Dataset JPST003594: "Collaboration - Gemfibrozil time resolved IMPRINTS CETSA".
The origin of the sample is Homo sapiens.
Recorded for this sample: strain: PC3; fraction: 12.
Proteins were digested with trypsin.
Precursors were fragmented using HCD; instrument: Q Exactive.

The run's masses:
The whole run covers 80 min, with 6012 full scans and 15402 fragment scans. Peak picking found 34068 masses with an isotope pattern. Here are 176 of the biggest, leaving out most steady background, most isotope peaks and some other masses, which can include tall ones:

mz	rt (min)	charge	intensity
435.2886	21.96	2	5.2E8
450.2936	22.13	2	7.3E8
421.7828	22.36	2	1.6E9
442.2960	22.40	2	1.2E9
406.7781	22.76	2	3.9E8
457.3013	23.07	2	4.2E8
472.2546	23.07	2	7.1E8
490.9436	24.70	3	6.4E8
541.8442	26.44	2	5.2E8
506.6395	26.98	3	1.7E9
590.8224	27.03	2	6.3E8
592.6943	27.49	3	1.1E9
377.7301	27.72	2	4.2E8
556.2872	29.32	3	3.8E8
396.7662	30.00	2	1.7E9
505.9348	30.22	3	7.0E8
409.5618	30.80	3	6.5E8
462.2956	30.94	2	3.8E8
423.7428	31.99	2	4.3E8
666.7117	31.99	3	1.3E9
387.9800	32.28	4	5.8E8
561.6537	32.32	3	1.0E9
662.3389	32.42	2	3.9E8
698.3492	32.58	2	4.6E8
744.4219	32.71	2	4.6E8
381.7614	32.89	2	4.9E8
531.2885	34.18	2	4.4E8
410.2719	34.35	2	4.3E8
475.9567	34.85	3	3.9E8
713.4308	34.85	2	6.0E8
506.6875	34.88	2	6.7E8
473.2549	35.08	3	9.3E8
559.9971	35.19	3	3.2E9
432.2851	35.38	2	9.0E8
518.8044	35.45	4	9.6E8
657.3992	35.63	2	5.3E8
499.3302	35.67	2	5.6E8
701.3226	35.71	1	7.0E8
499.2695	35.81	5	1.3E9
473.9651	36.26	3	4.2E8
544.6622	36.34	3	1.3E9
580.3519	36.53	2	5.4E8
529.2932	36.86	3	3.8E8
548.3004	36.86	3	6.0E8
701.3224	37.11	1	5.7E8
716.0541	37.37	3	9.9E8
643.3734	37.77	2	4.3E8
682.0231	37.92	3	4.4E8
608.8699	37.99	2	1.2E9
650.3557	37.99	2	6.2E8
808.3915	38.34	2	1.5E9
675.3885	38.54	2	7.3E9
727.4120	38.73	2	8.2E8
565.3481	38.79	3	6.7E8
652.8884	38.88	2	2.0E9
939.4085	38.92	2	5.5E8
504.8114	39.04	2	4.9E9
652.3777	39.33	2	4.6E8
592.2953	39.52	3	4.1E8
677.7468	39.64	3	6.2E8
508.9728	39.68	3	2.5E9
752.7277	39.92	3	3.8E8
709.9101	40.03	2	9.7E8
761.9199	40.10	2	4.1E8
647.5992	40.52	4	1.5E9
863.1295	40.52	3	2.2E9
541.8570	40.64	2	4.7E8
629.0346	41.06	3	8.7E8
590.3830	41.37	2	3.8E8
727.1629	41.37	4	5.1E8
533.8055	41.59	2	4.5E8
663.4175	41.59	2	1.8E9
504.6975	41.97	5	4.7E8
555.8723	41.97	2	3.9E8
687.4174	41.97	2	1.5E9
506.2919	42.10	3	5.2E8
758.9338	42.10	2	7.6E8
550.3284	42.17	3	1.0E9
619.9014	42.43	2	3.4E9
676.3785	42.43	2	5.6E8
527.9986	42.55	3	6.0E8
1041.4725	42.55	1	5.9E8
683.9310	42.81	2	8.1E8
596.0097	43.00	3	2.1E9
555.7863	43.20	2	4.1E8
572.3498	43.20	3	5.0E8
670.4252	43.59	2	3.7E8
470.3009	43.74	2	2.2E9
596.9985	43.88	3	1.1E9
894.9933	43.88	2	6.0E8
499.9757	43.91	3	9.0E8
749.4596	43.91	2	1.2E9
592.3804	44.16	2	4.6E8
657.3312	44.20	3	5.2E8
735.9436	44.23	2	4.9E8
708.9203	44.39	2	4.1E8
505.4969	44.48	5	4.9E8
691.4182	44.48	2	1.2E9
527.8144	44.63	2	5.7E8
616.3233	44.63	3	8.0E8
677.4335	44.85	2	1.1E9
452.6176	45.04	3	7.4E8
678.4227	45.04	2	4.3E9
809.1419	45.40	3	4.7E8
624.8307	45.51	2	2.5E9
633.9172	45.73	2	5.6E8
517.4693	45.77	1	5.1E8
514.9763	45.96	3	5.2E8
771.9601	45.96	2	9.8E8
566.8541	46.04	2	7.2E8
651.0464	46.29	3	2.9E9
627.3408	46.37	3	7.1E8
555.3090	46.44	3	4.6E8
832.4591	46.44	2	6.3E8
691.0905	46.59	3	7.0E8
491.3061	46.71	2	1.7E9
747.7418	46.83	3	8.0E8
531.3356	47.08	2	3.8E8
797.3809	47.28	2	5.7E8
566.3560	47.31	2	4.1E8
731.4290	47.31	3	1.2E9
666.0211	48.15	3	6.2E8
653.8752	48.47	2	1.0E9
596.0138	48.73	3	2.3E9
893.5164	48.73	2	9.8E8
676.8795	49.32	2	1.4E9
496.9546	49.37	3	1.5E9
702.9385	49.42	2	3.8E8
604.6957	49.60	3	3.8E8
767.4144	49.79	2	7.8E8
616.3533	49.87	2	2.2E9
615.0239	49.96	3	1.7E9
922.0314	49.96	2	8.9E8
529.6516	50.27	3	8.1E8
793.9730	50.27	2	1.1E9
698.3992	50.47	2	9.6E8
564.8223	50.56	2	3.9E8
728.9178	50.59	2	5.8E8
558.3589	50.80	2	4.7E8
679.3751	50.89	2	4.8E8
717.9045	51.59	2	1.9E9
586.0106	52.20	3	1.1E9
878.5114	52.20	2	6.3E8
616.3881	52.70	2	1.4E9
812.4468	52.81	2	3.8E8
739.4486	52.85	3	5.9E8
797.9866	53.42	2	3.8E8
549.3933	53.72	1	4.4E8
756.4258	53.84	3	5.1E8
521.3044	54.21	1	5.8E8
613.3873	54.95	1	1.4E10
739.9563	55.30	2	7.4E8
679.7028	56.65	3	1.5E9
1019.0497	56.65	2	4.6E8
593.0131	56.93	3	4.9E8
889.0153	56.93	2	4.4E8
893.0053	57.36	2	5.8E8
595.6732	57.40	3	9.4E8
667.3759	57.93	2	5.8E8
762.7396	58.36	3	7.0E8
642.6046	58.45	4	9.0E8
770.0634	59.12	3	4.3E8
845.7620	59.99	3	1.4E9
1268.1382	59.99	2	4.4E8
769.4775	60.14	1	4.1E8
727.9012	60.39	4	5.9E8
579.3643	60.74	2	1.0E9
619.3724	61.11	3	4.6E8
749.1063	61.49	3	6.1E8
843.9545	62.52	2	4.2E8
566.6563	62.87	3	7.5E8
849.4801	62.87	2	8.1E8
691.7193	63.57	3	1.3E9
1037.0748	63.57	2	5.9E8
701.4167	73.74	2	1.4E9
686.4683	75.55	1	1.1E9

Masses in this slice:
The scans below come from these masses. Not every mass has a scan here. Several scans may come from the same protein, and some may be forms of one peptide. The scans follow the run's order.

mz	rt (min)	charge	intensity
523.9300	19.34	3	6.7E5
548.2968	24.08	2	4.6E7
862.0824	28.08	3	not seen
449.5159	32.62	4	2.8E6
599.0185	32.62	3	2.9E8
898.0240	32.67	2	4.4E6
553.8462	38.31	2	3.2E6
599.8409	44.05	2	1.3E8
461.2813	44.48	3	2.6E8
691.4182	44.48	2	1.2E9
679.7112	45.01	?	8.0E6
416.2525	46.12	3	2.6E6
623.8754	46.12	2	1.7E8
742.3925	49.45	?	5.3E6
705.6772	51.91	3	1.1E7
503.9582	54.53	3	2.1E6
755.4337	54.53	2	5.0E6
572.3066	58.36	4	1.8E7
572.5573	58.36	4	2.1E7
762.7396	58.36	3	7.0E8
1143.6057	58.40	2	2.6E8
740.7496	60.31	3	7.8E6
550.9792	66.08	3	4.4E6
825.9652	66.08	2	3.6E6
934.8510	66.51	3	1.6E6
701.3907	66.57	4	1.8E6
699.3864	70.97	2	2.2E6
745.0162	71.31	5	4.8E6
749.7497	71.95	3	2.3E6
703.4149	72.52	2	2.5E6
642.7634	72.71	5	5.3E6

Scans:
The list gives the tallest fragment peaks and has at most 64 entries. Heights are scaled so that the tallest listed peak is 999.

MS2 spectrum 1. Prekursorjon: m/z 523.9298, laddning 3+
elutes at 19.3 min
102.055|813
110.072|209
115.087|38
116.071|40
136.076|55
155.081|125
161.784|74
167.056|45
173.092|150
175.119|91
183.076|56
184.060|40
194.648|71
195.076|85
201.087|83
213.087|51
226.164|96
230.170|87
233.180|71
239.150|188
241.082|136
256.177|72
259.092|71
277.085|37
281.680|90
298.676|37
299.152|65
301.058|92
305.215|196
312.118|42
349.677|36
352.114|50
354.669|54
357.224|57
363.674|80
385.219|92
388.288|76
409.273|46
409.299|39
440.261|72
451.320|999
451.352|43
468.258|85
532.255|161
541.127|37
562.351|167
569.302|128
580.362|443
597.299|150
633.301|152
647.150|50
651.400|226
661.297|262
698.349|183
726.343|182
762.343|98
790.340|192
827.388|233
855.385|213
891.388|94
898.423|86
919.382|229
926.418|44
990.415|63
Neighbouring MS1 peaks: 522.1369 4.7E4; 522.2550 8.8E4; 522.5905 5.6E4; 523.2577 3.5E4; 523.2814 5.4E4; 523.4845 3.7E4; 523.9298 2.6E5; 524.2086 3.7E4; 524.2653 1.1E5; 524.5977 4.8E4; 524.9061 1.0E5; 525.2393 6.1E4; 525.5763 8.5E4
ID: VREM[+15.9949]EEEAEK[+304.2071]
Confidence: 0.99
Peak identities: 102.055 -> imm E | 226.164 -> y1(2+) | 239.150 -> b2-NH3 | 256.177 -> b2 | 281.680 -> y2-H2O(2+) | 305.215 -> tag ion | 357.224 -> a3 | 385.219 -> b3 | 451.320 -> y1 | 468.258 -> b4-CH4SO | 532.255 -> b4 | 562.351 -> y2-H2O | 580.362 -> y2 | 597.299 -> b5-CH4SO | 633.301 -> a5 | 651.400 -> y3 | 661.297 -> b5 | 726.343 -> b6-CH4SO | 762.343 -> a6 | 790.340 -> b6 | 855.385 -> b7-CH4SO | 891.388 -> a7 | 919.382 -> b7 | 926.418 -> b8-CH4SO | 990.415 -> b8

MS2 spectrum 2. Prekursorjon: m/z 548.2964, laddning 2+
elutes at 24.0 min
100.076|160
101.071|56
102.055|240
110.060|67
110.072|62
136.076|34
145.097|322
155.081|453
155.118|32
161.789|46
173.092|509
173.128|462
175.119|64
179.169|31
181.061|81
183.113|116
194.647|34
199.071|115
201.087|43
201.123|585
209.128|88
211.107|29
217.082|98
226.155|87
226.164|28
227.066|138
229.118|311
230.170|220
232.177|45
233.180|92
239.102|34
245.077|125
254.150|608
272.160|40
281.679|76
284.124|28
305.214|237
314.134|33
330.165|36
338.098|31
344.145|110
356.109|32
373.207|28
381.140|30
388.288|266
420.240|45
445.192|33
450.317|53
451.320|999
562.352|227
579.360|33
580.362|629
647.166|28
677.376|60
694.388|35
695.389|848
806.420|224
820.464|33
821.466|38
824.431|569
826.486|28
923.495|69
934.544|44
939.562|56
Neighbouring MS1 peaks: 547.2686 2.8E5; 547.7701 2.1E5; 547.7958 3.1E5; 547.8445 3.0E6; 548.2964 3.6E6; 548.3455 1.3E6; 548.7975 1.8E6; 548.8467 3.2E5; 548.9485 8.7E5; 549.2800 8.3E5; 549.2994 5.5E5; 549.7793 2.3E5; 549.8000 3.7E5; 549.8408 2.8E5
ID: ATVEDEK[+304.2071]
Confidence: 0.99
Peak identities: 102.055 -> imm E | 145.097 -> a2 | 155.081 -> b2-H2O | 173.092 -> b2 | 173.128 -> int. TV-CO | 183.113 -> int. TV-H2O | 201.123 -> int. TV | 211.107 -> int. VE-H2O | 217.082 -> int. ED-CO | 227.066 -> int. ED-H2O | 229.118 -> int. VE | 245.077 -> int. ED | 254.150 -> b3-H2O | 272.160 -> b3 | 305.214 -> tag ion | 330.165 -> int. TVE | 344.145 -> int. VED | 445.192 -> int. TVED | 451.320 -> y1 | 562.352 -> y2-H2O | 580.362 -> y2 | 677.376 -> y3-H2O | 695.389 -> y3 | 806.420 -> y4-H2O | 824.431 -> y4 | 923.495 -> y5

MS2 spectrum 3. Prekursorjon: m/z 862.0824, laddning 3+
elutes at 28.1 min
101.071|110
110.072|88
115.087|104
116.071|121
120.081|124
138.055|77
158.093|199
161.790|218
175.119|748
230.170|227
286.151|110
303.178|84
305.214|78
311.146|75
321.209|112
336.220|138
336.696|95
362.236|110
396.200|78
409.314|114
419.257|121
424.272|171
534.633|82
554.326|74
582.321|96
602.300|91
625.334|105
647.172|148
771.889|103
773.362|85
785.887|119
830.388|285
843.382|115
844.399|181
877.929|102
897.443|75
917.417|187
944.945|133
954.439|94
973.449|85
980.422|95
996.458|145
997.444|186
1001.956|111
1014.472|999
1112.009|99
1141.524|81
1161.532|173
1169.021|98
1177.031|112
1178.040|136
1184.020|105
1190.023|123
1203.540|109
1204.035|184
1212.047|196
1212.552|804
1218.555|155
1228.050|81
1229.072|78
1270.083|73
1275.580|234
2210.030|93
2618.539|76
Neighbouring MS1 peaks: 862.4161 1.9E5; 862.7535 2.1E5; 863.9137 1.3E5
ID: [+304.2071]-GGYGGGGSGGGGR[+28.0313]GGFPSGGGGGGGQQR
Confidence: 0.85
Peak identities: 101.071 -> imm Q | 120.081 -> imm F | 158.093 -> y1-NH3 | 175.119 -> y1 | 286.151 -> y2-NH3 | 303.178 -> y2 | 305.214 -> tag ion | 362.236 -> b1 | 419.257 -> b2 | 554.326 -> a3 | 582.321 -> b3 | 602.300 -> y6 | 773.362 -> y9 | 785.887 -> b16(2+) | 830.388 -> y10 | 844.399 -> y20(2+) | 877.929 -> b18(2+) | 897.443 -> b8 | 917.417 -> y11 | 944.945 -> y23(2+) | 973.449 -> y24(2+) | 996.458 -> y12-H2O | 997.444 -> y12-NH3 | 1001.956 -> y25(2+) | 1014.472 -> y12 | 1112.009 -> y27(2+) | 1141.524 -> b26(2+) | 1161.532 -> y13 | 1218.555 -> y14 | 1275.580 -> y15

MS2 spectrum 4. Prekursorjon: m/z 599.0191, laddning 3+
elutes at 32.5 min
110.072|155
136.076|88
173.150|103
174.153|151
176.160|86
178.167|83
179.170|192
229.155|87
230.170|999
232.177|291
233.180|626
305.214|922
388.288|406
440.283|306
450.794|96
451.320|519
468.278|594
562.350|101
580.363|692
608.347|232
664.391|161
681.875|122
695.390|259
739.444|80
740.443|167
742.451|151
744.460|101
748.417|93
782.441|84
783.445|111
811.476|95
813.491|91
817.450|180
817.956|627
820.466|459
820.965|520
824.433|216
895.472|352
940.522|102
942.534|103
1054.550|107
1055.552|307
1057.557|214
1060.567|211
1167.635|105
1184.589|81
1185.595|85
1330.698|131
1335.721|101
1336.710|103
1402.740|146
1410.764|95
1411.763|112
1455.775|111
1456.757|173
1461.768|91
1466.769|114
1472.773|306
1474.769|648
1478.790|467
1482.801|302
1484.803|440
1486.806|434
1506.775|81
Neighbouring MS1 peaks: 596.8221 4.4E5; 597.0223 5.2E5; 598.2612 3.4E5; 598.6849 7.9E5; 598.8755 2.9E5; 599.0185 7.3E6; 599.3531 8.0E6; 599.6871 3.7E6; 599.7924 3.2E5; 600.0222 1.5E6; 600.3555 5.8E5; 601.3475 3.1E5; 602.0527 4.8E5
ID: [+304.2071]-YK[+304.2071]AEDEK[+304.2071]
Confidence: 0.99
Peak identities: 136.076 -> imm Y | 305.214 -> tag ion | 440.283 -> a1 | 450.794 -> b2(2+) | 451.320 -> y1 | 468.278 -> b1 | 562.350 -> y2-H2O | 580.363 -> y2 | 608.347 -> b5(2+) | 664.391 -> y6(2+) | 695.390 -> y3 | 748.417 -> int. K[+304.2071]AED | 824.433 -> y4 | 895.472 -> y5

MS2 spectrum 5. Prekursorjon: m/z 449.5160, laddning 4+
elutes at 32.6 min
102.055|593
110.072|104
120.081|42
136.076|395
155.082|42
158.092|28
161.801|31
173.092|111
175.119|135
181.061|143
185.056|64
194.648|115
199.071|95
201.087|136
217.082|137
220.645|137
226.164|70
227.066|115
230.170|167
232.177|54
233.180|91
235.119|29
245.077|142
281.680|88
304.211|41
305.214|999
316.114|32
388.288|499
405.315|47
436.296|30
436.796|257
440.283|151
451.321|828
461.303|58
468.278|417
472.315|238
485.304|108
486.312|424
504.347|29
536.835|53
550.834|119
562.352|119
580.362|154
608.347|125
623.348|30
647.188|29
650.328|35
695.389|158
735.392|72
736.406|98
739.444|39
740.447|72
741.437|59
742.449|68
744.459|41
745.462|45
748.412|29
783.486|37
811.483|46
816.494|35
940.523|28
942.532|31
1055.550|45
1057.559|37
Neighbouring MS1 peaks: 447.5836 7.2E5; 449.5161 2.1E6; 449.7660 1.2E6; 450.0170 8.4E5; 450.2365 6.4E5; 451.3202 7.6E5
Same neutral mass as scan 4, at another charge and at about the same time. Recurring here: that scan's b1, b5(2+), y1, y2 and y3.
ID: [+304.2071]-YK[+304.2071]AEDEK[+304.2071]
Confidence: 0.99
Peak identities: 102.055 -> imm E | 136.076 -> imm Y | 226.164 -> y1(2+) | 281.680 -> y2-H2O(2+) | 305.214 -> tag ion | 316.114 -> int. AED | 440.283 -> a1 | 451.321 -> y1 | 468.278 -> b1 | 486.312 -> b3(2+) | 550.834 -> b4(2+) | 562.352 -> y2-H2O | 580.362 -> y2 | 608.347 -> b5(2+) | 695.389 -> y3 | 748.412 -> int. K[+304.2071]AED

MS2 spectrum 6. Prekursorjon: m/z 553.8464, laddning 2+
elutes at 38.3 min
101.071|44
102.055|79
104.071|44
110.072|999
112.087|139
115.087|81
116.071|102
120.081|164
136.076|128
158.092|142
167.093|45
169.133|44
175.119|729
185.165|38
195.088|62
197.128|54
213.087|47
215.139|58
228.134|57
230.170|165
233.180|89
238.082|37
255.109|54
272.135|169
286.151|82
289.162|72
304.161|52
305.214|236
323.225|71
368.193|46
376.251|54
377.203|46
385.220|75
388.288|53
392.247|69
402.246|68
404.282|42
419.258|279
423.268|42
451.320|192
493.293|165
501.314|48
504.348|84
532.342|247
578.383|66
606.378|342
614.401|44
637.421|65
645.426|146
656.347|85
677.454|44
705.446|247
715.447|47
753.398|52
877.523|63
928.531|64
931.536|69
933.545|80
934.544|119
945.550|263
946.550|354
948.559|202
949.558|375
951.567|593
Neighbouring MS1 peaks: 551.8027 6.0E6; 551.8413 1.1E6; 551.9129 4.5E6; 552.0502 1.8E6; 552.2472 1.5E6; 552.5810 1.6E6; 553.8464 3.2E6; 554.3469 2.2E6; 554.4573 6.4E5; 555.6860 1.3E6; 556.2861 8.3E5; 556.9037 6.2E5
ID: [+304.2071]-STLVLNR
Confidence: 0.99
Peak identities: 112.087 -> imm R-NH3 | 158.092 -> y1-NH3 | 175.119 -> y1 | 272.135 -> y2-NH3 | 289.162 -> y2 | 305.214 -> tag ion | 385.220 -> y3-NH3 | 392.247 -> b1 | 402.246 -> y3 | 493.293 -> b2 | 501.314 -> y4 | 578.383 -> a3 | 606.378 -> b3 | 614.401 -> y5 | 677.454 -> a4 | 705.446 -> b4 | 715.447 -> y6

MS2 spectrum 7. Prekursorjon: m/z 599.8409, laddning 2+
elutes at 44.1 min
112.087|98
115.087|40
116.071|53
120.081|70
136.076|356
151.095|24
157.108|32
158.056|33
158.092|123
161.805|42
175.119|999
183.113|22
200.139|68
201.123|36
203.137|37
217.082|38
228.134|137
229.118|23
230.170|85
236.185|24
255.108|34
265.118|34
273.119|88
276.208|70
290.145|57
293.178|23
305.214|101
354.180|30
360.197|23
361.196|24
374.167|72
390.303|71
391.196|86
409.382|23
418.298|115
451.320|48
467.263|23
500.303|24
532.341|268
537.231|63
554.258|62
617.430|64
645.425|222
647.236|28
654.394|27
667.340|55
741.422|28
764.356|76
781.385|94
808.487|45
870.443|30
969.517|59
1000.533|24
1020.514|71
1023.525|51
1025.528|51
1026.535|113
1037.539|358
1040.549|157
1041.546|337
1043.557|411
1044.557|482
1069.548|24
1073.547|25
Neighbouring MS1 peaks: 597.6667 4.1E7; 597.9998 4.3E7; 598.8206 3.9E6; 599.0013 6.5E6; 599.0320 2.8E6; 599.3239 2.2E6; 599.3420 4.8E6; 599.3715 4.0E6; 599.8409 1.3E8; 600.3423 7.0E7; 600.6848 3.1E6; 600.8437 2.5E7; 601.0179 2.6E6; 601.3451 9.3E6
ID: [+304.2071]-INLYTDR
Confidence: 0.99
Peak identities: 112.087 -> imm R-NH3 | 136.076 -> imm Y | 157.108 -> y1-H2O | 158.092 -> y1-NH3 | 175.119 -> y1 | 200.139 -> int. NL-CO | 217.082 -> int. TD | 228.134 -> int. NL | 265.118 -> int. YT | 273.119 -> y2-NH3 | 290.145 -> y2 | 305.214 -> tag ion | 374.167 -> y3-NH3 | 390.303 -> a1 | 391.196 -> y3 | 418.298 -> b1 | 532.341 -> b2 | 537.231 -> y4-NH3 | 554.258 -> y4 | 617.430 -> a3 | 645.425 -> b3 | 667.340 -> y5 | 764.356 -> y6-NH3 | 781.385 -> y6 | 808.487 -> b4

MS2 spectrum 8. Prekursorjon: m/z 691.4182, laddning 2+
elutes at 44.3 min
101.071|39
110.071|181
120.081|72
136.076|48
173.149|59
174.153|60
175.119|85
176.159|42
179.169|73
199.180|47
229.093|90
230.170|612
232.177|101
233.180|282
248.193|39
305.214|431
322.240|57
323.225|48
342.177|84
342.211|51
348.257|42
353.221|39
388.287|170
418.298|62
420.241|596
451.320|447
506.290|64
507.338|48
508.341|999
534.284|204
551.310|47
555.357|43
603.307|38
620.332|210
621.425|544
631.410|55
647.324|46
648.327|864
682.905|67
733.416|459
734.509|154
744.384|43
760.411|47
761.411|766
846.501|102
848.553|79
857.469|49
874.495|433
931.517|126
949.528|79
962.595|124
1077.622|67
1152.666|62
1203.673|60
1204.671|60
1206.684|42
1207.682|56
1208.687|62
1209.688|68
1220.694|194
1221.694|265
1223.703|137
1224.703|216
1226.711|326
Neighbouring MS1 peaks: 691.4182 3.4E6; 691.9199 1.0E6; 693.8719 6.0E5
ID: [+304.2071]-DNNLLGK[+304.2071]
Confidence: 0.99
Peak identities: 229.093 -> int. NN | 305.214 -> tag ion | 342.177 -> int. NNL | 420.241 -> b1 | 451.320 -> y1 | 506.290 -> a2 | 508.341 -> y2 | 534.284 -> b2 | 620.332 -> a3 | 621.425 -> y3 | 648.327 -> b3 | 682.905 -> precursor-NH3(2+) | 733.416 -> a4 | 734.509 -> y4 | 744.384 -> b4-NH3 | 761.411 -> b4 | 846.501 -> a5 | 848.553 -> y5 | 857.469 -> b5-NH3 | 874.495 -> b5 | 931.517 -> b6 | 962.595 -> y6

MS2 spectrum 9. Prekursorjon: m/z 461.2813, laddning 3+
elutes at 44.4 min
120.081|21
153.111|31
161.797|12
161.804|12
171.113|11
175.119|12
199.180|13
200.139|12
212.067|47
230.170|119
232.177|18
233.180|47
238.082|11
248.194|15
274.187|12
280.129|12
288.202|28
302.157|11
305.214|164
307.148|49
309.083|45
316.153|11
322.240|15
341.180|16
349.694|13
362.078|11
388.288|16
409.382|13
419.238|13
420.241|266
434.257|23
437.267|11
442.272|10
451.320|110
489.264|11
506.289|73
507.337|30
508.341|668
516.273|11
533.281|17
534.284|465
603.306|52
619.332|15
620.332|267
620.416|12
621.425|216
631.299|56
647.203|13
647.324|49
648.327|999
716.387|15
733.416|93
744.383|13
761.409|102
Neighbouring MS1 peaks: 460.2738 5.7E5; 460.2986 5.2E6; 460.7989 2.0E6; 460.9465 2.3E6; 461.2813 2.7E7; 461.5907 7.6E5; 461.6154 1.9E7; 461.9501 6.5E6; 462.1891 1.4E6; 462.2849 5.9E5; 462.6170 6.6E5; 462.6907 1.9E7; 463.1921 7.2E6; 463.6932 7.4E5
The same neutral mass as scan 8, at another charge and at about the same time. Shared peaks include that scan's b1, b2, b3, b4, y1, y2 and y3.
ID: [+304.2071]-DNNLLGK[+304.2071]
Confidence: 0.99
Peak identities: 171.113 -> int. LG | 305.214 -> tag ion | 420.241 -> b1 | 451.320 -> y1 | 506.289 -> a2 | 508.341 -> y2 | 516.273 -> b2-H2O | 534.284 -> b2 | 620.332 -> a3 | 621.425 -> y3 | 631.299 -> b3-NH3 | 648.327 -> b3 | 733.416 -> a4 | 744.383 -> b4-NH3 | 761.409 -> b4

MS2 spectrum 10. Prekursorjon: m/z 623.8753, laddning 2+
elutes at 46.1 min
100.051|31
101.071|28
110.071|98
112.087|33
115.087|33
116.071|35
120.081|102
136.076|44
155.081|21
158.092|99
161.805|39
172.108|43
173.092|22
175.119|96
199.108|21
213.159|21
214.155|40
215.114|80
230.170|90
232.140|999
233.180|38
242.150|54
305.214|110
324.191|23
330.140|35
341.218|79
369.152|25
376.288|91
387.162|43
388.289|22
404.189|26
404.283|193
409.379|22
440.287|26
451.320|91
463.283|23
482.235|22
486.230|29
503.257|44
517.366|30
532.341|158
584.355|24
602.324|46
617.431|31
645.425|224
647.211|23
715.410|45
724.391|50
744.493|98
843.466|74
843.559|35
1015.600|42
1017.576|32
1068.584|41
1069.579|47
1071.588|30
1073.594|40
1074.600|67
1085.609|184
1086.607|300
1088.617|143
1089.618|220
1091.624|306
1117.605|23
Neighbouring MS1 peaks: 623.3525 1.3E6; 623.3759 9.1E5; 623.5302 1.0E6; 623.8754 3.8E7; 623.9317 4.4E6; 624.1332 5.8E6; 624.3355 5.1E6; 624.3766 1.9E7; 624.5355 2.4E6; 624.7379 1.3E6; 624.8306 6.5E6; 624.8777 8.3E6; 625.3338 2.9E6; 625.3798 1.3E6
ID: [+304.2071]-VQLVVGDGR
Confidence: 0.99
Peak identities: 101.071 -> imm Q | 112.087 -> imm R-NH3 | 158.092 -> y1-NH3 | 175.119 -> y1 | 213.159 -> int. LV | 214.155 -> int. QL-CO | 215.114 -> y2-NH3 | 232.140 -> y2 | 242.150 -> int. QL | 305.214 -> tag ion | 330.140 -> y3-NH3 | 341.218 -> int. QLV | 376.288 -> a1 | 387.162 -> y4-NH3 | 404.189 -> y4 | 404.283 -> b1 | 440.287 -> int. QLVV | 486.230 -> y5-NH3 | 503.257 -> y5 | 532.341 -> b2 | 602.324 -> y6 | 617.431 -> a3 | 645.425 -> b3 | 715.410 -> y7 | 744.493 -> b4 | 843.466 -> y8 | 843.559 -> b5 | 1015.600 -> b7

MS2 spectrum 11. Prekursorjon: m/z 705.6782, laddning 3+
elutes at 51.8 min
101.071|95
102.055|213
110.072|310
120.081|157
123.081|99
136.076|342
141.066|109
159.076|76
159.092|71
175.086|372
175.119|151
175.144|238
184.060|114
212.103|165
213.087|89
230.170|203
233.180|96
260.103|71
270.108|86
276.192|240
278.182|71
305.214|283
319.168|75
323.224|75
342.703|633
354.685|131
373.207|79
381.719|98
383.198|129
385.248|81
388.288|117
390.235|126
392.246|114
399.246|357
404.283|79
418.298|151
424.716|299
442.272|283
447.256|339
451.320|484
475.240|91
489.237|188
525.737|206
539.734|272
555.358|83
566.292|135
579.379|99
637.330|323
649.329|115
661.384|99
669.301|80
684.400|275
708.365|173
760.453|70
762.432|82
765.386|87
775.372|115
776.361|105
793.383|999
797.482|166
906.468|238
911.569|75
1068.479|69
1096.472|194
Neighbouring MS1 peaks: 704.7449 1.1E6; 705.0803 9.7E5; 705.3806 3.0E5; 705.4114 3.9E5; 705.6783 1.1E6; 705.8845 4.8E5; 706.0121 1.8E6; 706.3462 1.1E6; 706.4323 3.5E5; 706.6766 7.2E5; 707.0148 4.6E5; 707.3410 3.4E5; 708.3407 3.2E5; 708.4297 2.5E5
ID: no confident match

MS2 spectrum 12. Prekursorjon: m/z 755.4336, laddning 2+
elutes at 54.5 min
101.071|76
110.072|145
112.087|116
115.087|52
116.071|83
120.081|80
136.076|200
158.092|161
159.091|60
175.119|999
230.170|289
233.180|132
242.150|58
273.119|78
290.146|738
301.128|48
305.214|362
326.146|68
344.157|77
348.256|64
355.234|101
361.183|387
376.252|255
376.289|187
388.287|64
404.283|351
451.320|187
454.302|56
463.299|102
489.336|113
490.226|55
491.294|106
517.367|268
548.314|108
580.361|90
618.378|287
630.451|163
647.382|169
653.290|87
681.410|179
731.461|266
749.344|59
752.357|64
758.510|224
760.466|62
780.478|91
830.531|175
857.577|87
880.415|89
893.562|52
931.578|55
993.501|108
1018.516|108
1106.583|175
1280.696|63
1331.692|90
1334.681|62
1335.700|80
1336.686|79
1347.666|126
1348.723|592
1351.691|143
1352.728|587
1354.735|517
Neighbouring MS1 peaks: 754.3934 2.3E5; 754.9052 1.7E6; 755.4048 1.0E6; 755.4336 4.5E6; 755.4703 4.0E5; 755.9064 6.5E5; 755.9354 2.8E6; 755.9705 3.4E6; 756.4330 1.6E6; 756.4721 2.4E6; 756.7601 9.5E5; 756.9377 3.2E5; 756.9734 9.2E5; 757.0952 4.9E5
ID: [+304.2071]-VLIQVYEGER
Confidence: 0.99
Peak identities: 101.071 -> imm Q | 112.087 -> imm R-NH3 | 136.076 -> imm Y | 158.092 -> y1-NH3 | 175.119 -> y1 | 305.214 -> tag ion | 344.157 -> y3-NH3 | 355.234 -> int. LIQ | 361.183 -> y3 | 376.289 -> a1 | 404.283 -> b1 | 454.302 -> int. LIQV | 490.226 -> y4 | 517.367 -> b2 | 630.451 -> b3 | 653.290 -> y5 | 752.357 -> y6 | 758.510 -> b4 | 857.577 -> b5 | 880.415 -> y7 | 993.501 -> y8 | 1106.583 -> y9

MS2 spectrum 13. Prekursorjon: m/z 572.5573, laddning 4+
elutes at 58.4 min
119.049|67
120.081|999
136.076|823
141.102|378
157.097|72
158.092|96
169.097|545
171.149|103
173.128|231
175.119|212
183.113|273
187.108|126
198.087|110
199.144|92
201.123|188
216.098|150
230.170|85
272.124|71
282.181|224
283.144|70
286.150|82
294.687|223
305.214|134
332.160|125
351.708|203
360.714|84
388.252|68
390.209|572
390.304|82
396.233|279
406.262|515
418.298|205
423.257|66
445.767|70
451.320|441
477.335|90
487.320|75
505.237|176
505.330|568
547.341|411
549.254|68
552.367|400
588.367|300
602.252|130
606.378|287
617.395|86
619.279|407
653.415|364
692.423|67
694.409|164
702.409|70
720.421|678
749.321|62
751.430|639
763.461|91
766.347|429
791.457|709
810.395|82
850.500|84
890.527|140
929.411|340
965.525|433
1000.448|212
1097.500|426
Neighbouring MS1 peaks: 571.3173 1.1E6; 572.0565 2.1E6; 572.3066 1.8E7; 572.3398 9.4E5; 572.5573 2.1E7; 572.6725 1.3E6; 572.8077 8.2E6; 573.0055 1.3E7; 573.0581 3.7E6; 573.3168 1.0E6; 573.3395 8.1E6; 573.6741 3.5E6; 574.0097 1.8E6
ID: [+304.2071]-TVTNAVVTVPAYFNDSQR with an M+1 precursor
Confidence: 0.99
Peak identities: 120.081 -> imm F | 136.076 -> imm Y | 141.102 -> int. PA-CO | 158.092 -> y1-NH3 | 169.097 -> int. PA | 171.149 -> int. VV-CO | 173.128 -> int. VT-CO | 175.119 -> y1 | 183.113 -> int. VT-H2O | 198.087 -> int. TN-H2O | 199.144 -> int. VV | 201.123 -> int. VT | 216.098 -> int. TN | 286.150 -> y2-NH3 | 305.214 -> tag ion | 332.160 -> int. PAY | 390.209 -> y3 | 406.262 -> b1 | 477.335 -> a2 | 487.320 -> b2-H2O | 505.237 -> y4 | 505.330 -> b2 | 549.254 -> y9(2+) | 588.367 -> b3-H2O | 602.252 -> y5-NH3 | 606.378 -> b3 | 619.279 -> y5 | 692.423 -> a4 | 702.409 -> b4-H2O | 720.421 -> b4 | 749.321 -> y6-NH3 | 763.461 -> a5 | 766.347 -> y6 | 791.457 -> b5 | 890.527 -> b6 | 929.411 -> y7 | 1000.448 -> y8 | 1097.500 -> y9

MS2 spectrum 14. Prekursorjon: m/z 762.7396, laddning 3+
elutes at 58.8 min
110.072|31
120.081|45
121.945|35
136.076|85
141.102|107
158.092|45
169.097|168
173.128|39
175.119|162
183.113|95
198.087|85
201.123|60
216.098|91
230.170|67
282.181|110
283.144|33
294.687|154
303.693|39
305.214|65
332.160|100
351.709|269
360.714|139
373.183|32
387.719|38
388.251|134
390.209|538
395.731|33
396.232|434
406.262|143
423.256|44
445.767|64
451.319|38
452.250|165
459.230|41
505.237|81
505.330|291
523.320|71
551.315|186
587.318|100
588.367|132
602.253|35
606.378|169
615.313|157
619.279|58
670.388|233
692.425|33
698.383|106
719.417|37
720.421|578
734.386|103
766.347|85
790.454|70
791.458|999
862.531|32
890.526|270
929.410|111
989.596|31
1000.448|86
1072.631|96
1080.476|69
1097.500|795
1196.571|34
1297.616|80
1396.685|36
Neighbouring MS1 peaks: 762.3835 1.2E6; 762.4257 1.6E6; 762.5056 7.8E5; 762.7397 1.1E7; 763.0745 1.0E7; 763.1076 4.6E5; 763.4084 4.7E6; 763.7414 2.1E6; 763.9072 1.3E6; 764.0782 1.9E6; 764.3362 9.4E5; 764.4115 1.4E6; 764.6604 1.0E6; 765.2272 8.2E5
ID: [+304.2071]-TVTNAVVTVPAYFNDSQR
Confidence: 0.99
Peak identities: 120.081 -> imm F | 136.076 -> imm Y | 141.102 -> int. PA-CO | 158.092 -> y1-NH3 | 169.097 -> int. PA | 173.128 -> int. VT-CO | 175.119 -> y1 | 183.113 -> int. VT-H2O | 198.087 -> int. TN-H2O | 201.123 -> int. VT | 216.098 -> int. TN | 305.214 -> tag ion | 332.160 -> int. PAY | 373.183 -> y3-NH3 | 390.209 -> y3 | 406.262 -> b1 | 505.237 -> y4 | 505.330 -> b2 | 588.367 -> b3-H2O | 602.253 -> y5-NH3 | 606.378 -> b3 | 619.279 -> y5 | 692.425 -> a4 | 720.421 -> b4 | 766.347 -> y6 | 791.458 -> b5 | 862.531 -> a6 | 890.526 -> b6 | 929.410 -> y7 | 989.596 -> b7 | 1000.448 -> y8 | 1072.631 -> b8-H2O | 1080.476 -> y9-NH3 | 1097.500 -> y9 | 1196.571 -> y10 | 1297.616 -> y11 | 1396.685 -> y12

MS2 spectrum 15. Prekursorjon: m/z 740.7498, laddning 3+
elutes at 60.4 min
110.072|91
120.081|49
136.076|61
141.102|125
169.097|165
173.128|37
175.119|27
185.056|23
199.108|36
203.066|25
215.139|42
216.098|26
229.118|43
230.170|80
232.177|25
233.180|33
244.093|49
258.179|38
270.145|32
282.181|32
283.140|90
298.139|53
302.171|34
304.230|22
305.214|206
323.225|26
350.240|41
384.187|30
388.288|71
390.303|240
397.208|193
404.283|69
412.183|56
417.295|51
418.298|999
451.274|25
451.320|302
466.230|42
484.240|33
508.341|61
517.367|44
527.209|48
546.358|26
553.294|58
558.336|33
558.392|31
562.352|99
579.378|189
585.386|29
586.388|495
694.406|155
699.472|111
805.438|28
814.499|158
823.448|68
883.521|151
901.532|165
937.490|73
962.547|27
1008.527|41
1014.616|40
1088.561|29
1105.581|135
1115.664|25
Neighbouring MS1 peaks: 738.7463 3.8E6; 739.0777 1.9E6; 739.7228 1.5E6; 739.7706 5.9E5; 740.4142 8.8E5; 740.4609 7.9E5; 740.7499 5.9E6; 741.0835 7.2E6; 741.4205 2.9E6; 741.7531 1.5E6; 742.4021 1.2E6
ID: [+304.2071]-IPALDSLTPANEDQK[+304.2071]
Confidence: 0.99
Peak identities: 141.102 -> int. PA-CO | 169.097 -> int. PA | 185.056 -> int. DS-H2O | 199.108 -> int. TP | 203.066 -> int. DS | 215.139 -> int. LT | 216.098 -> int. NE-CO | 229.118 -> int. LD | 244.093 -> int. NE | 270.145 -> int. TPA | 282.181 -> int. PAL | 283.140 -> int. PAN | 302.171 -> int. SLT | 305.214 -> tag ion | 384.187 -> int. TPAN | 390.303 -> a1 | 397.208 -> int. PALD | 412.183 -> int. PANE | 418.298 -> b1 | 451.320 -> y1 | 484.240 -> int. PALDS | 527.209 -> int. PANED | 553.294 -> y7(2+) | 558.392 -> a3 | 562.352 -> y2-NH3 | 579.378 -> y2 | 586.388 -> b3 | 694.406 -> y3 | 699.472 -> b4 | 805.438 -> y4-H2O | 814.499 -> b5 | 823.448 -> y4 | 883.521 -> b6-H2O | 901.532 -> b6 | 937.490 -> y5 | 1008.527 -> y6 | 1014.616 -> b7 | 1088.561 -> y7-NH3 | 1105.581 -> y7 | 1115.664 -> b8

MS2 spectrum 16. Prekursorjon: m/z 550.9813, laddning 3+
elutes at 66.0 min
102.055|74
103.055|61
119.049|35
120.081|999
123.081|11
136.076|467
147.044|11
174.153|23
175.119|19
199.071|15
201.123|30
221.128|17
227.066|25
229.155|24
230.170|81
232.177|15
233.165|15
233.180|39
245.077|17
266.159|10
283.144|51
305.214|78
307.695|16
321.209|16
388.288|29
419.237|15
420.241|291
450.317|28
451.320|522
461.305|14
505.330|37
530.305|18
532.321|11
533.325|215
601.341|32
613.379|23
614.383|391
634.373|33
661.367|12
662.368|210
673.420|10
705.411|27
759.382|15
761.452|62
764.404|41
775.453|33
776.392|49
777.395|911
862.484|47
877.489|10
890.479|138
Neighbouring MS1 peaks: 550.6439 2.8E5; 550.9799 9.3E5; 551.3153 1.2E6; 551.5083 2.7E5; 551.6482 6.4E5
ID: [+304.2071]-DLEDLFYK[+304.2071]
Confidence: 0.99
Peak identities: 102.055 -> imm E | 120.081 -> imm F | 136.076 -> imm Y | 227.066 -> int. ED-H2O | 245.077 -> int. ED | 305.214 -> tag ion | 307.695 -> y2(2+) | 420.241 -> b1 | 451.320 -> y1 | 505.330 -> a2 | 533.325 -> b2 | 614.383 -> y2 | 634.373 -> a3 | 662.368 -> b3 | 759.382 -> b4-H2O | 761.452 -> y3 | 777.395 -> b4 | 862.484 -> a5 | 890.479 -> b5

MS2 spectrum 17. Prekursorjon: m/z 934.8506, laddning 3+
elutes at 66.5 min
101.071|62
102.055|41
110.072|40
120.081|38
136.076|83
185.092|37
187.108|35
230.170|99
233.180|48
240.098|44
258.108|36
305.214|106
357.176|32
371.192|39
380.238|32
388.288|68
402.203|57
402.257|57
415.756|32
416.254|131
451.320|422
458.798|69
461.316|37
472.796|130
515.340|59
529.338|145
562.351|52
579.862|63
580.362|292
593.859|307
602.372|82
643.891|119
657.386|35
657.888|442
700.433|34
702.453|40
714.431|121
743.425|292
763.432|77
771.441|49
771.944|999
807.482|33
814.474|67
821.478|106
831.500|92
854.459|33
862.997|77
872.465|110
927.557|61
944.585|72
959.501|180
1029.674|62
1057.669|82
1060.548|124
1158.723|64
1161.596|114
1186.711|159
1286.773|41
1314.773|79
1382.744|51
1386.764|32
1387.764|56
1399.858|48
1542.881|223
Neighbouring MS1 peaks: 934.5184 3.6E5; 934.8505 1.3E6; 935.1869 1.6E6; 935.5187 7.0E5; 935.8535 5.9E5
ID: [+304.2071]-RIQEIIEQLDVTTSEYEK[+304.2071]
Confidence: 0.99
Peak identities: 101.071 -> imm Q | 102.055 -> imm E | 136.076 -> imm Y | 240.098 -> int. QE-H2O | 258.108 -> int. QE | 305.214 -> tag ion | 357.176 -> int. QLD | 371.192 -> int. IQE | 416.254 -> b4(2+) | 451.320 -> y1 | 461.316 -> b1 | 472.796 -> b5(2+) | 529.338 -> b6(2+) | 562.351 -> y2-H2O | 580.362 -> y2 | 593.859 -> b7(2+) | 657.888 -> b8(2+) | 702.453 -> b3 | 714.431 -> b9(2+) | 743.425 -> y3 | 763.432 -> b10-NH3(2+) | 771.944 -> b10(2+) | 814.474 -> b4-NH3 | 821.478 -> b11(2+) | 831.500 -> b4 | 854.459 -> y4-H2O | 862.997 -> b12-H2O(2+) | 872.465 -> y4 | 927.557 -> b5-NH3 | 944.585 -> b5 | 959.501 -> y5 | 1029.674 -> a6 | 1057.669 -> b6 | 1060.548 -> y6 | 1158.723 -> a7 | 1161.596 -> y7 | 1186.711 -> b7 | 1286.773 -> a8 | 1314.773 -> b8 | 1542.881 -> b10

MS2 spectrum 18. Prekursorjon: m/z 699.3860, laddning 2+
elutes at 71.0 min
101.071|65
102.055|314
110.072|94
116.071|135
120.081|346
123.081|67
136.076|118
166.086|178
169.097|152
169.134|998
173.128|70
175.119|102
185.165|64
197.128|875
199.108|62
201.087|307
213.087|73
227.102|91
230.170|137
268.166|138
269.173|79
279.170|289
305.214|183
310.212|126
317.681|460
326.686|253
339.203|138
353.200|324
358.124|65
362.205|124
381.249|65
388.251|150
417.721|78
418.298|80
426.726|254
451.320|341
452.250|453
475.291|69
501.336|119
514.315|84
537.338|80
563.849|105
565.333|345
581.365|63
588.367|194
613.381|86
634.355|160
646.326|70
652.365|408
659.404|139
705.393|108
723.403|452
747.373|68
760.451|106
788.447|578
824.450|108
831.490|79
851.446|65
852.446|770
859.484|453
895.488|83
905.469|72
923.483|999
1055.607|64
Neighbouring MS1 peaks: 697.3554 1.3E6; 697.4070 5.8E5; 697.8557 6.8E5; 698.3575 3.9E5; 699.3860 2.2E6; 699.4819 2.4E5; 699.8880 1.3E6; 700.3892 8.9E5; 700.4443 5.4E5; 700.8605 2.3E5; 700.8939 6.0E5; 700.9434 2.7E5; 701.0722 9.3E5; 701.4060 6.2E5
ID: [+304.2071]-M[+15.9949]ISAEAPVLF
Confidence: 0.99
Peak identities: 102.055 -> imm E | 120.081 -> imm F | 166.086 -> y1 | 268.166 -> int. APV | 279.170 -> y2 | 305.214 -> tag ion | 310.212 -> int. PVL | 381.249 -> int. APVL | 452.250 -> b1 | 475.291 -> y4 | 501.336 -> b2-CH4SO | 537.338 -> a2 | 565.333 -> b2 | 588.367 -> b3-CH4SO | 634.355 -> b3-H2O | 652.365 -> b3 | 659.404 -> b4-CH4SO | 705.393 -> b4-H2O | 723.403 -> b4 | 788.447 -> b5-CH4SO | 824.450 -> a5 | 852.446 -> b5 | 859.484 -> b6-CH4SO | 895.488 -> a6 | 905.469 -> b6-H2O | 923.483 -> b6 | 1055.607 -> b8-CH4SO

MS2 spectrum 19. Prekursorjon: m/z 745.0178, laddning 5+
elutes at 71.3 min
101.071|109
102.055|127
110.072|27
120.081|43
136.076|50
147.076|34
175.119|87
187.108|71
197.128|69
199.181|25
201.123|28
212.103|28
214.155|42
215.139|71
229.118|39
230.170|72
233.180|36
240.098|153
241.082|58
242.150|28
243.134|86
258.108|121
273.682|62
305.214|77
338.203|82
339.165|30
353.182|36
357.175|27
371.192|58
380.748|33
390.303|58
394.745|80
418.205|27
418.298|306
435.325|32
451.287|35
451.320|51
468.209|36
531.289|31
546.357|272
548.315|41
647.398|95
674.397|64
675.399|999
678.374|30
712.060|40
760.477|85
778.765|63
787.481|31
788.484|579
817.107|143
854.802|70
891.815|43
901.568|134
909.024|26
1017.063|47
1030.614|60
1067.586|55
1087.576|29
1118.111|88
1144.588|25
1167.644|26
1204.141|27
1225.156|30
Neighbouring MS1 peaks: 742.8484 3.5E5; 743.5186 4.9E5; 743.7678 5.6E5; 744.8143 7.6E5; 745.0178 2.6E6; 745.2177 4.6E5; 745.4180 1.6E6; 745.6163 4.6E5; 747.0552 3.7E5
ID: [+304.2071]-IQEIIEQLDVTTSEYEK[+304.2071]EK[+304.2071]LNER with an M+1 precursor
Confidence: 0.99
Peak identities: 101.071 -> imm Q | 102.055 -> imm E | 136.076 -> imm Y | 175.119 -> y1 | 201.123 -> int. VT | 214.155 -> int. QL-CO | 215.139 -> int. EI-CO | 229.118 -> int. LD | 240.098 -> int. QE-H2O | 242.150 -> int. QL | 243.134 -> int. EI | 258.108 -> int. QE | 305.214 -> tag ion | 353.182 -> int. QEI-H2O | 357.175 -> int. QLD | 371.192 -> int. QEI | 390.303 -> a1 | 418.205 -> y3 | 418.298 -> b1 | 531.289 -> y4 | 546.357 -> b2 | 675.399 -> b3 | 678.374 -> y11(3+) | 712.060 -> y12(3+) | 778.765 -> y14(3+) | 788.484 -> b4 | 817.107 -> y15(3+) | 854.802 -> y16(3+) | 901.568 -> b5 | 909.024 -> y9(2+) | 1017.063 -> y11(2+) | 1030.614 -> b6 | 1067.586 -> y12(2+) | 1118.111 -> y13(2+) | 1167.644 -> y14(2+) | 1225.156 -> y15(2+)

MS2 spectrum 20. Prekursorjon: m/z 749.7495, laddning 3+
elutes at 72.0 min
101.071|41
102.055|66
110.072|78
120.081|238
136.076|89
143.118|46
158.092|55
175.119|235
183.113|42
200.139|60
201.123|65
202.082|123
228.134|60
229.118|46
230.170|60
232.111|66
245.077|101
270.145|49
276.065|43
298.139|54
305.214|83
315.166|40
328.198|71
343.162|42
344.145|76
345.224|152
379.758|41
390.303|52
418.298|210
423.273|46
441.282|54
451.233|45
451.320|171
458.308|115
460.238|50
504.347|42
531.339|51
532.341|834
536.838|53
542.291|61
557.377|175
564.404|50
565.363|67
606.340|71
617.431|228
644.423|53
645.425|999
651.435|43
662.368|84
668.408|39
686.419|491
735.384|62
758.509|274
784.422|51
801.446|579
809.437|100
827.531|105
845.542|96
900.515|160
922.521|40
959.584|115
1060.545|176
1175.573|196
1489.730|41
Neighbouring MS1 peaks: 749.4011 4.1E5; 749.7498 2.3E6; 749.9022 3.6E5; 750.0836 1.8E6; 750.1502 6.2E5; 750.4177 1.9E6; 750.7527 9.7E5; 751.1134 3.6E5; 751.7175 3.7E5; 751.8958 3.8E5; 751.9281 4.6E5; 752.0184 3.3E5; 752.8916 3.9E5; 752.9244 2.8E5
ID: [+304.2071]-LNIISNLDC[+57.0215]VN[+0.9840]EVIGIR
Confidence: 0.99
Peak identities: 102.055 -> imm E | 158.092 -> y1-NH3 | 175.119 -> y1 | 183.113 -> int. IS-H2O | 200.139 -> int. NI-CO | 201.123 -> int. IS | 202.082 -> int. SN | 228.134 -> int. NI | 229.118 -> int. LD | 245.077 -> int. N[+0.9840]E | 276.065 -> int. DC[+57.0215] | 305.214 -> tag ion | 315.166 -> int. ISN | 328.198 -> y3-NH3 | 343.162 -> int. NLD | 344.145 -> int. VN[+0.9840]E | 345.224 -> y3 | 390.303 -> a1 | 418.298 -> b1 | 441.282 -> y4-NH3 | 458.308 -> y4 | 504.347 -> a2 | 532.341 -> b2 | 557.377 -> y5 | 617.431 -> a3 | 645.425 -> b3 | 668.408 -> y6-H2O | 686.419 -> y6 | 758.509 -> b4 | 784.422 -> y7-NH3 | 801.446 -> y7 | 827.531 -> b5-H2O | 845.542 -> b5 | 900.515 -> y8 | 959.584 -> b6 | 1060.545 -> y9 | 1175.573 -> y10 | 1489.730 -> y13

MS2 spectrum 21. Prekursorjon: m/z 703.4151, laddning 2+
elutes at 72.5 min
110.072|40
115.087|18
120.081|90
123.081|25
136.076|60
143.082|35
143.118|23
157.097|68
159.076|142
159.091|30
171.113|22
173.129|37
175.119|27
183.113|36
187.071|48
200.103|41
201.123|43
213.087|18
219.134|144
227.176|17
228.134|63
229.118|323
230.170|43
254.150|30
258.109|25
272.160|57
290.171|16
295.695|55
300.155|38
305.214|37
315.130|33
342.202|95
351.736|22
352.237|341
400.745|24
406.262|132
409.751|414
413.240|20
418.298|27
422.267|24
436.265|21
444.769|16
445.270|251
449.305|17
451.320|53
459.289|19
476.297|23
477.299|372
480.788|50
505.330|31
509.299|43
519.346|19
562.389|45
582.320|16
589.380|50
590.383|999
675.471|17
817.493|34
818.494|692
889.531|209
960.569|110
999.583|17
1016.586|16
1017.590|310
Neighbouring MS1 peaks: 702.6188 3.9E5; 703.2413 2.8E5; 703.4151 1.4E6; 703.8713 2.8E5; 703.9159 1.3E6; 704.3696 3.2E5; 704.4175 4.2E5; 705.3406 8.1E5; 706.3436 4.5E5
ID: [+304.2071]-TALLDAAGVASL
Confidence: 0.99
Peak identities: 115.087 -> int. AA-CO | 143.082 -> int. AA | 143.118 -> int. VA-CO | 157.097 -> int. GV | 159.076 -> int. AS | 171.113 -> int. VA | 187.071 -> int. DA | 200.103 -> int. AAG | 201.123 -> y2-H2O | 219.134 -> y2 | 227.176 -> int. LL | 228.134 -> int. AGV | 229.118 -> int. LD | 258.109 -> int. DAA | 272.160 -> y3-H2O | 290.171 -> y3 | 300.155 -> int. LDA | 305.214 -> tag ion | 315.130 -> int. DAAG | 342.202 -> int. LLD | 406.262 -> b1 | 413.240 -> int. ALLD | 449.305 -> a2 | 459.289 -> b2-H2O | 477.299 -> b2 | 562.389 -> a3 | 590.383 -> b3 | 818.494 -> b5 | 889.531 -> b6 | 960.569 -> b7 | 999.583 -> b8-H2O | 1017.590 -> b8

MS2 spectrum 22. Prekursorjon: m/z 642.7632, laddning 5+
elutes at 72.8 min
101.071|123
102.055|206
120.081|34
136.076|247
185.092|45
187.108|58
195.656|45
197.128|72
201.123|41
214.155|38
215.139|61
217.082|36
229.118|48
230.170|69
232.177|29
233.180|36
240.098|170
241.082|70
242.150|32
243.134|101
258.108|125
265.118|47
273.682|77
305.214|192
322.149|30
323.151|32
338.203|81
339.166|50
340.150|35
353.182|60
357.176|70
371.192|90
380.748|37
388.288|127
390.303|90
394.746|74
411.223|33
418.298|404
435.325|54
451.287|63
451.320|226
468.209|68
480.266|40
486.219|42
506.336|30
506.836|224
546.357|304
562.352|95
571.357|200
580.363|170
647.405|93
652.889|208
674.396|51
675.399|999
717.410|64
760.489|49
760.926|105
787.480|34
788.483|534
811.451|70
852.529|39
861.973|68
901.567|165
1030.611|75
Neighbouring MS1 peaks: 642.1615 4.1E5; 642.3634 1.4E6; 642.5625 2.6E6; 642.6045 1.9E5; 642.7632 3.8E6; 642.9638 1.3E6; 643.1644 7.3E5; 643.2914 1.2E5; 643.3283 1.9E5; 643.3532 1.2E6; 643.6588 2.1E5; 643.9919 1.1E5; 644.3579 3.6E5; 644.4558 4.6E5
ID: [+304.2071]-IQEIIEQLDVTTSEYEK[+304.2071]EK[+304.2071] with an M+2 precursor
Confidence: 0.99
Peak identities: 101.071 -> imm Q | 102.055 -> imm E | 136.076 -> imm Y | 201.123 -> int. VT | 214.155 -> int. QL-CO | 215.139 -> int. EI-CO | 217.082 -> int. SE | 229.118 -> int. LD | 240.098 -> int. QE-H2O | 242.150 -> int. QL | 243.134 -> int. EI | 258.108 -> int. QE | 305.214 -> tag ion | 353.182 -> int. QEI-H2O | 357.176 -> int. QLD | 371.192 -> int. QEI | 390.303 -> a1 | 418.298 -> b1 | 451.320 -> y1 | 486.219 -> int. EQLD | 506.836 -> y3(2+) | 546.357 -> b2 | 562.352 -> y2-H2O | 571.357 -> y4(2+) | 580.363 -> y2 | 647.405 -> a3 | 652.889 -> y5(2+) | 675.399 -> b3 | 717.410 -> y6(2+) | 760.489 -> a4 | 760.926 -> y7(2+) | 788.483 -> b4 | 811.451 -> y8(2+) | 861.973 -> y9(2+) | 901.567 -> b5 | 1030.611 -> b6

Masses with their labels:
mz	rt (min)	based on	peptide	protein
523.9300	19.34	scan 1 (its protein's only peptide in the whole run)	VREM[+15.9949]EEEAEK[+304.2071]	PABPN1 (or a close relative) (rests on one peptide)
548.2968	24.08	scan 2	ATVEDEK[+304.2071]	HSPA8
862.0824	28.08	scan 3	[+304.2071]-GGYGGGGSGGGGR[+28.0313]GGFPSGGGGGGGQQR	FUS
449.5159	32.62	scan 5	[+304.2071]-YK[+304.2071]AEDEK[+304.2071]	HSPA8
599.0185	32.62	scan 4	[+304.2071]-YK[+304.2071]AEDEK[+304.2071]	HSPA8
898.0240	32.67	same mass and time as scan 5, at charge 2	[+304.2071]-YK[+304.2071]AEDEK[+304.2071]	HSPA8
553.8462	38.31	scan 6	[+304.2071]-STLVLNR	HSPD1
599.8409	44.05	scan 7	[+304.2071]-INLYTDR	FUS
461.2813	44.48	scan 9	[+304.2071]-DNNLLGK[+304.2071]	HSPA8 (or a close relative)
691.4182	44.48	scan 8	[+304.2071]-DNNLLGK[+304.2071]	HSPA8 (or a close relative)
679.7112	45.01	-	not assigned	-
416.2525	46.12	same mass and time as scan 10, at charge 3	[+304.2071]-VQLVVGDGR	PCMT1
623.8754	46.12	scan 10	[+304.2071]-VQLVVGDGR	PCMT1
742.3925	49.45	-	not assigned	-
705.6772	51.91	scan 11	not assigned	-
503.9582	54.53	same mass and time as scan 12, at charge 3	[+304.2071]-VLIQVYEGER	HSPA8 (or a close relative)
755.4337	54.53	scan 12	[+304.2071]-VLIQVYEGER	HSPA8 (or a close relative)
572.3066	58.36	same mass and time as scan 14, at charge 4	[+304.2071]-TVTNAVVTVPAYFNDSQR	HSPA8
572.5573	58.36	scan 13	[+304.2071]-TVTNAVVTVPAYFNDSQR with an M+1 precursor	HSPA8
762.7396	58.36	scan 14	[+304.2071]-TVTNAVVTVPAYFNDSQR	HSPA8
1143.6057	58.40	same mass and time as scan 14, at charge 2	[+304.2071]-TVTNAVVTVPAYFNDSQR	HSPA8
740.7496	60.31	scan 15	[+304.2071]-IPALDSLTPANEDQK[+304.2071]	HSPD1
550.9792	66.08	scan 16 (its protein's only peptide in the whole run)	[+304.2071]-DLEDLFYK[+304.2071]	SRSF9 (rests on one peptide)
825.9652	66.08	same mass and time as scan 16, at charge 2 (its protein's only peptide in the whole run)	[+304.2071]-DLEDLFYK[+304.2071]	SRSF9 (rests on one peptide)
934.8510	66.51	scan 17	[+304.2071]-RIQEIIEQLDVTTSEYEK[+304.2071]	HSPD1
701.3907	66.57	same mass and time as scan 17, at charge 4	[+304.2071]-RIQEIIEQLDVTTSEYEK[+304.2071]	HSPD1
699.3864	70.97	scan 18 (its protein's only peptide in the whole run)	[+304.2071]-M[+15.9949]ISAEAPVLF	NFYC (rests on one peptide)
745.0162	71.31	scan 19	[+304.2071]-IQEIIEQLDVTTSEYEK[+304.2071]EK[+304.2071]LNER with an M+1 precursor	HSPD1
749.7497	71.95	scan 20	[+304.2071]-LNIISNLDC[+57.0215]VN[+0.9840]EVIGIR	PPP2R1A (or a close relative)
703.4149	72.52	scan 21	[+304.2071]-TALLDAAGVASL	HSPD1
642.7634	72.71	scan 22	[+304.2071]-IQEIIEQLDVTTSEYEK[+304.2071]EK[+304.2071] with an M+2 precursor	HSPD1

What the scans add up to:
- Scans 2, 4, 5, 8, 9, 12, 13 and 14: 5 peptides of Heat shock cognate 71 kDa protein (HSPA8, P11142). These scans cover residues 138-155, 438-447, 452-458, 525-531 and 551-557 of its 646 residues. 2 of the peptides could also come from a close relative.
- Scans 3 and 7: 2 peptides of RNA-binding protein FUS (FUS, P35637). These scans cover residues 322-328 and 395-422 of its 526 residues.
- Scans 6, 15, 17, 19, 21 and 22: 6 peptides of 60 kDa heat shock protein, mitochondrial (HSPD1, P10809). These scans cover residues 284-290, 370-393, 448-462 and 527-538 of its 573 residues.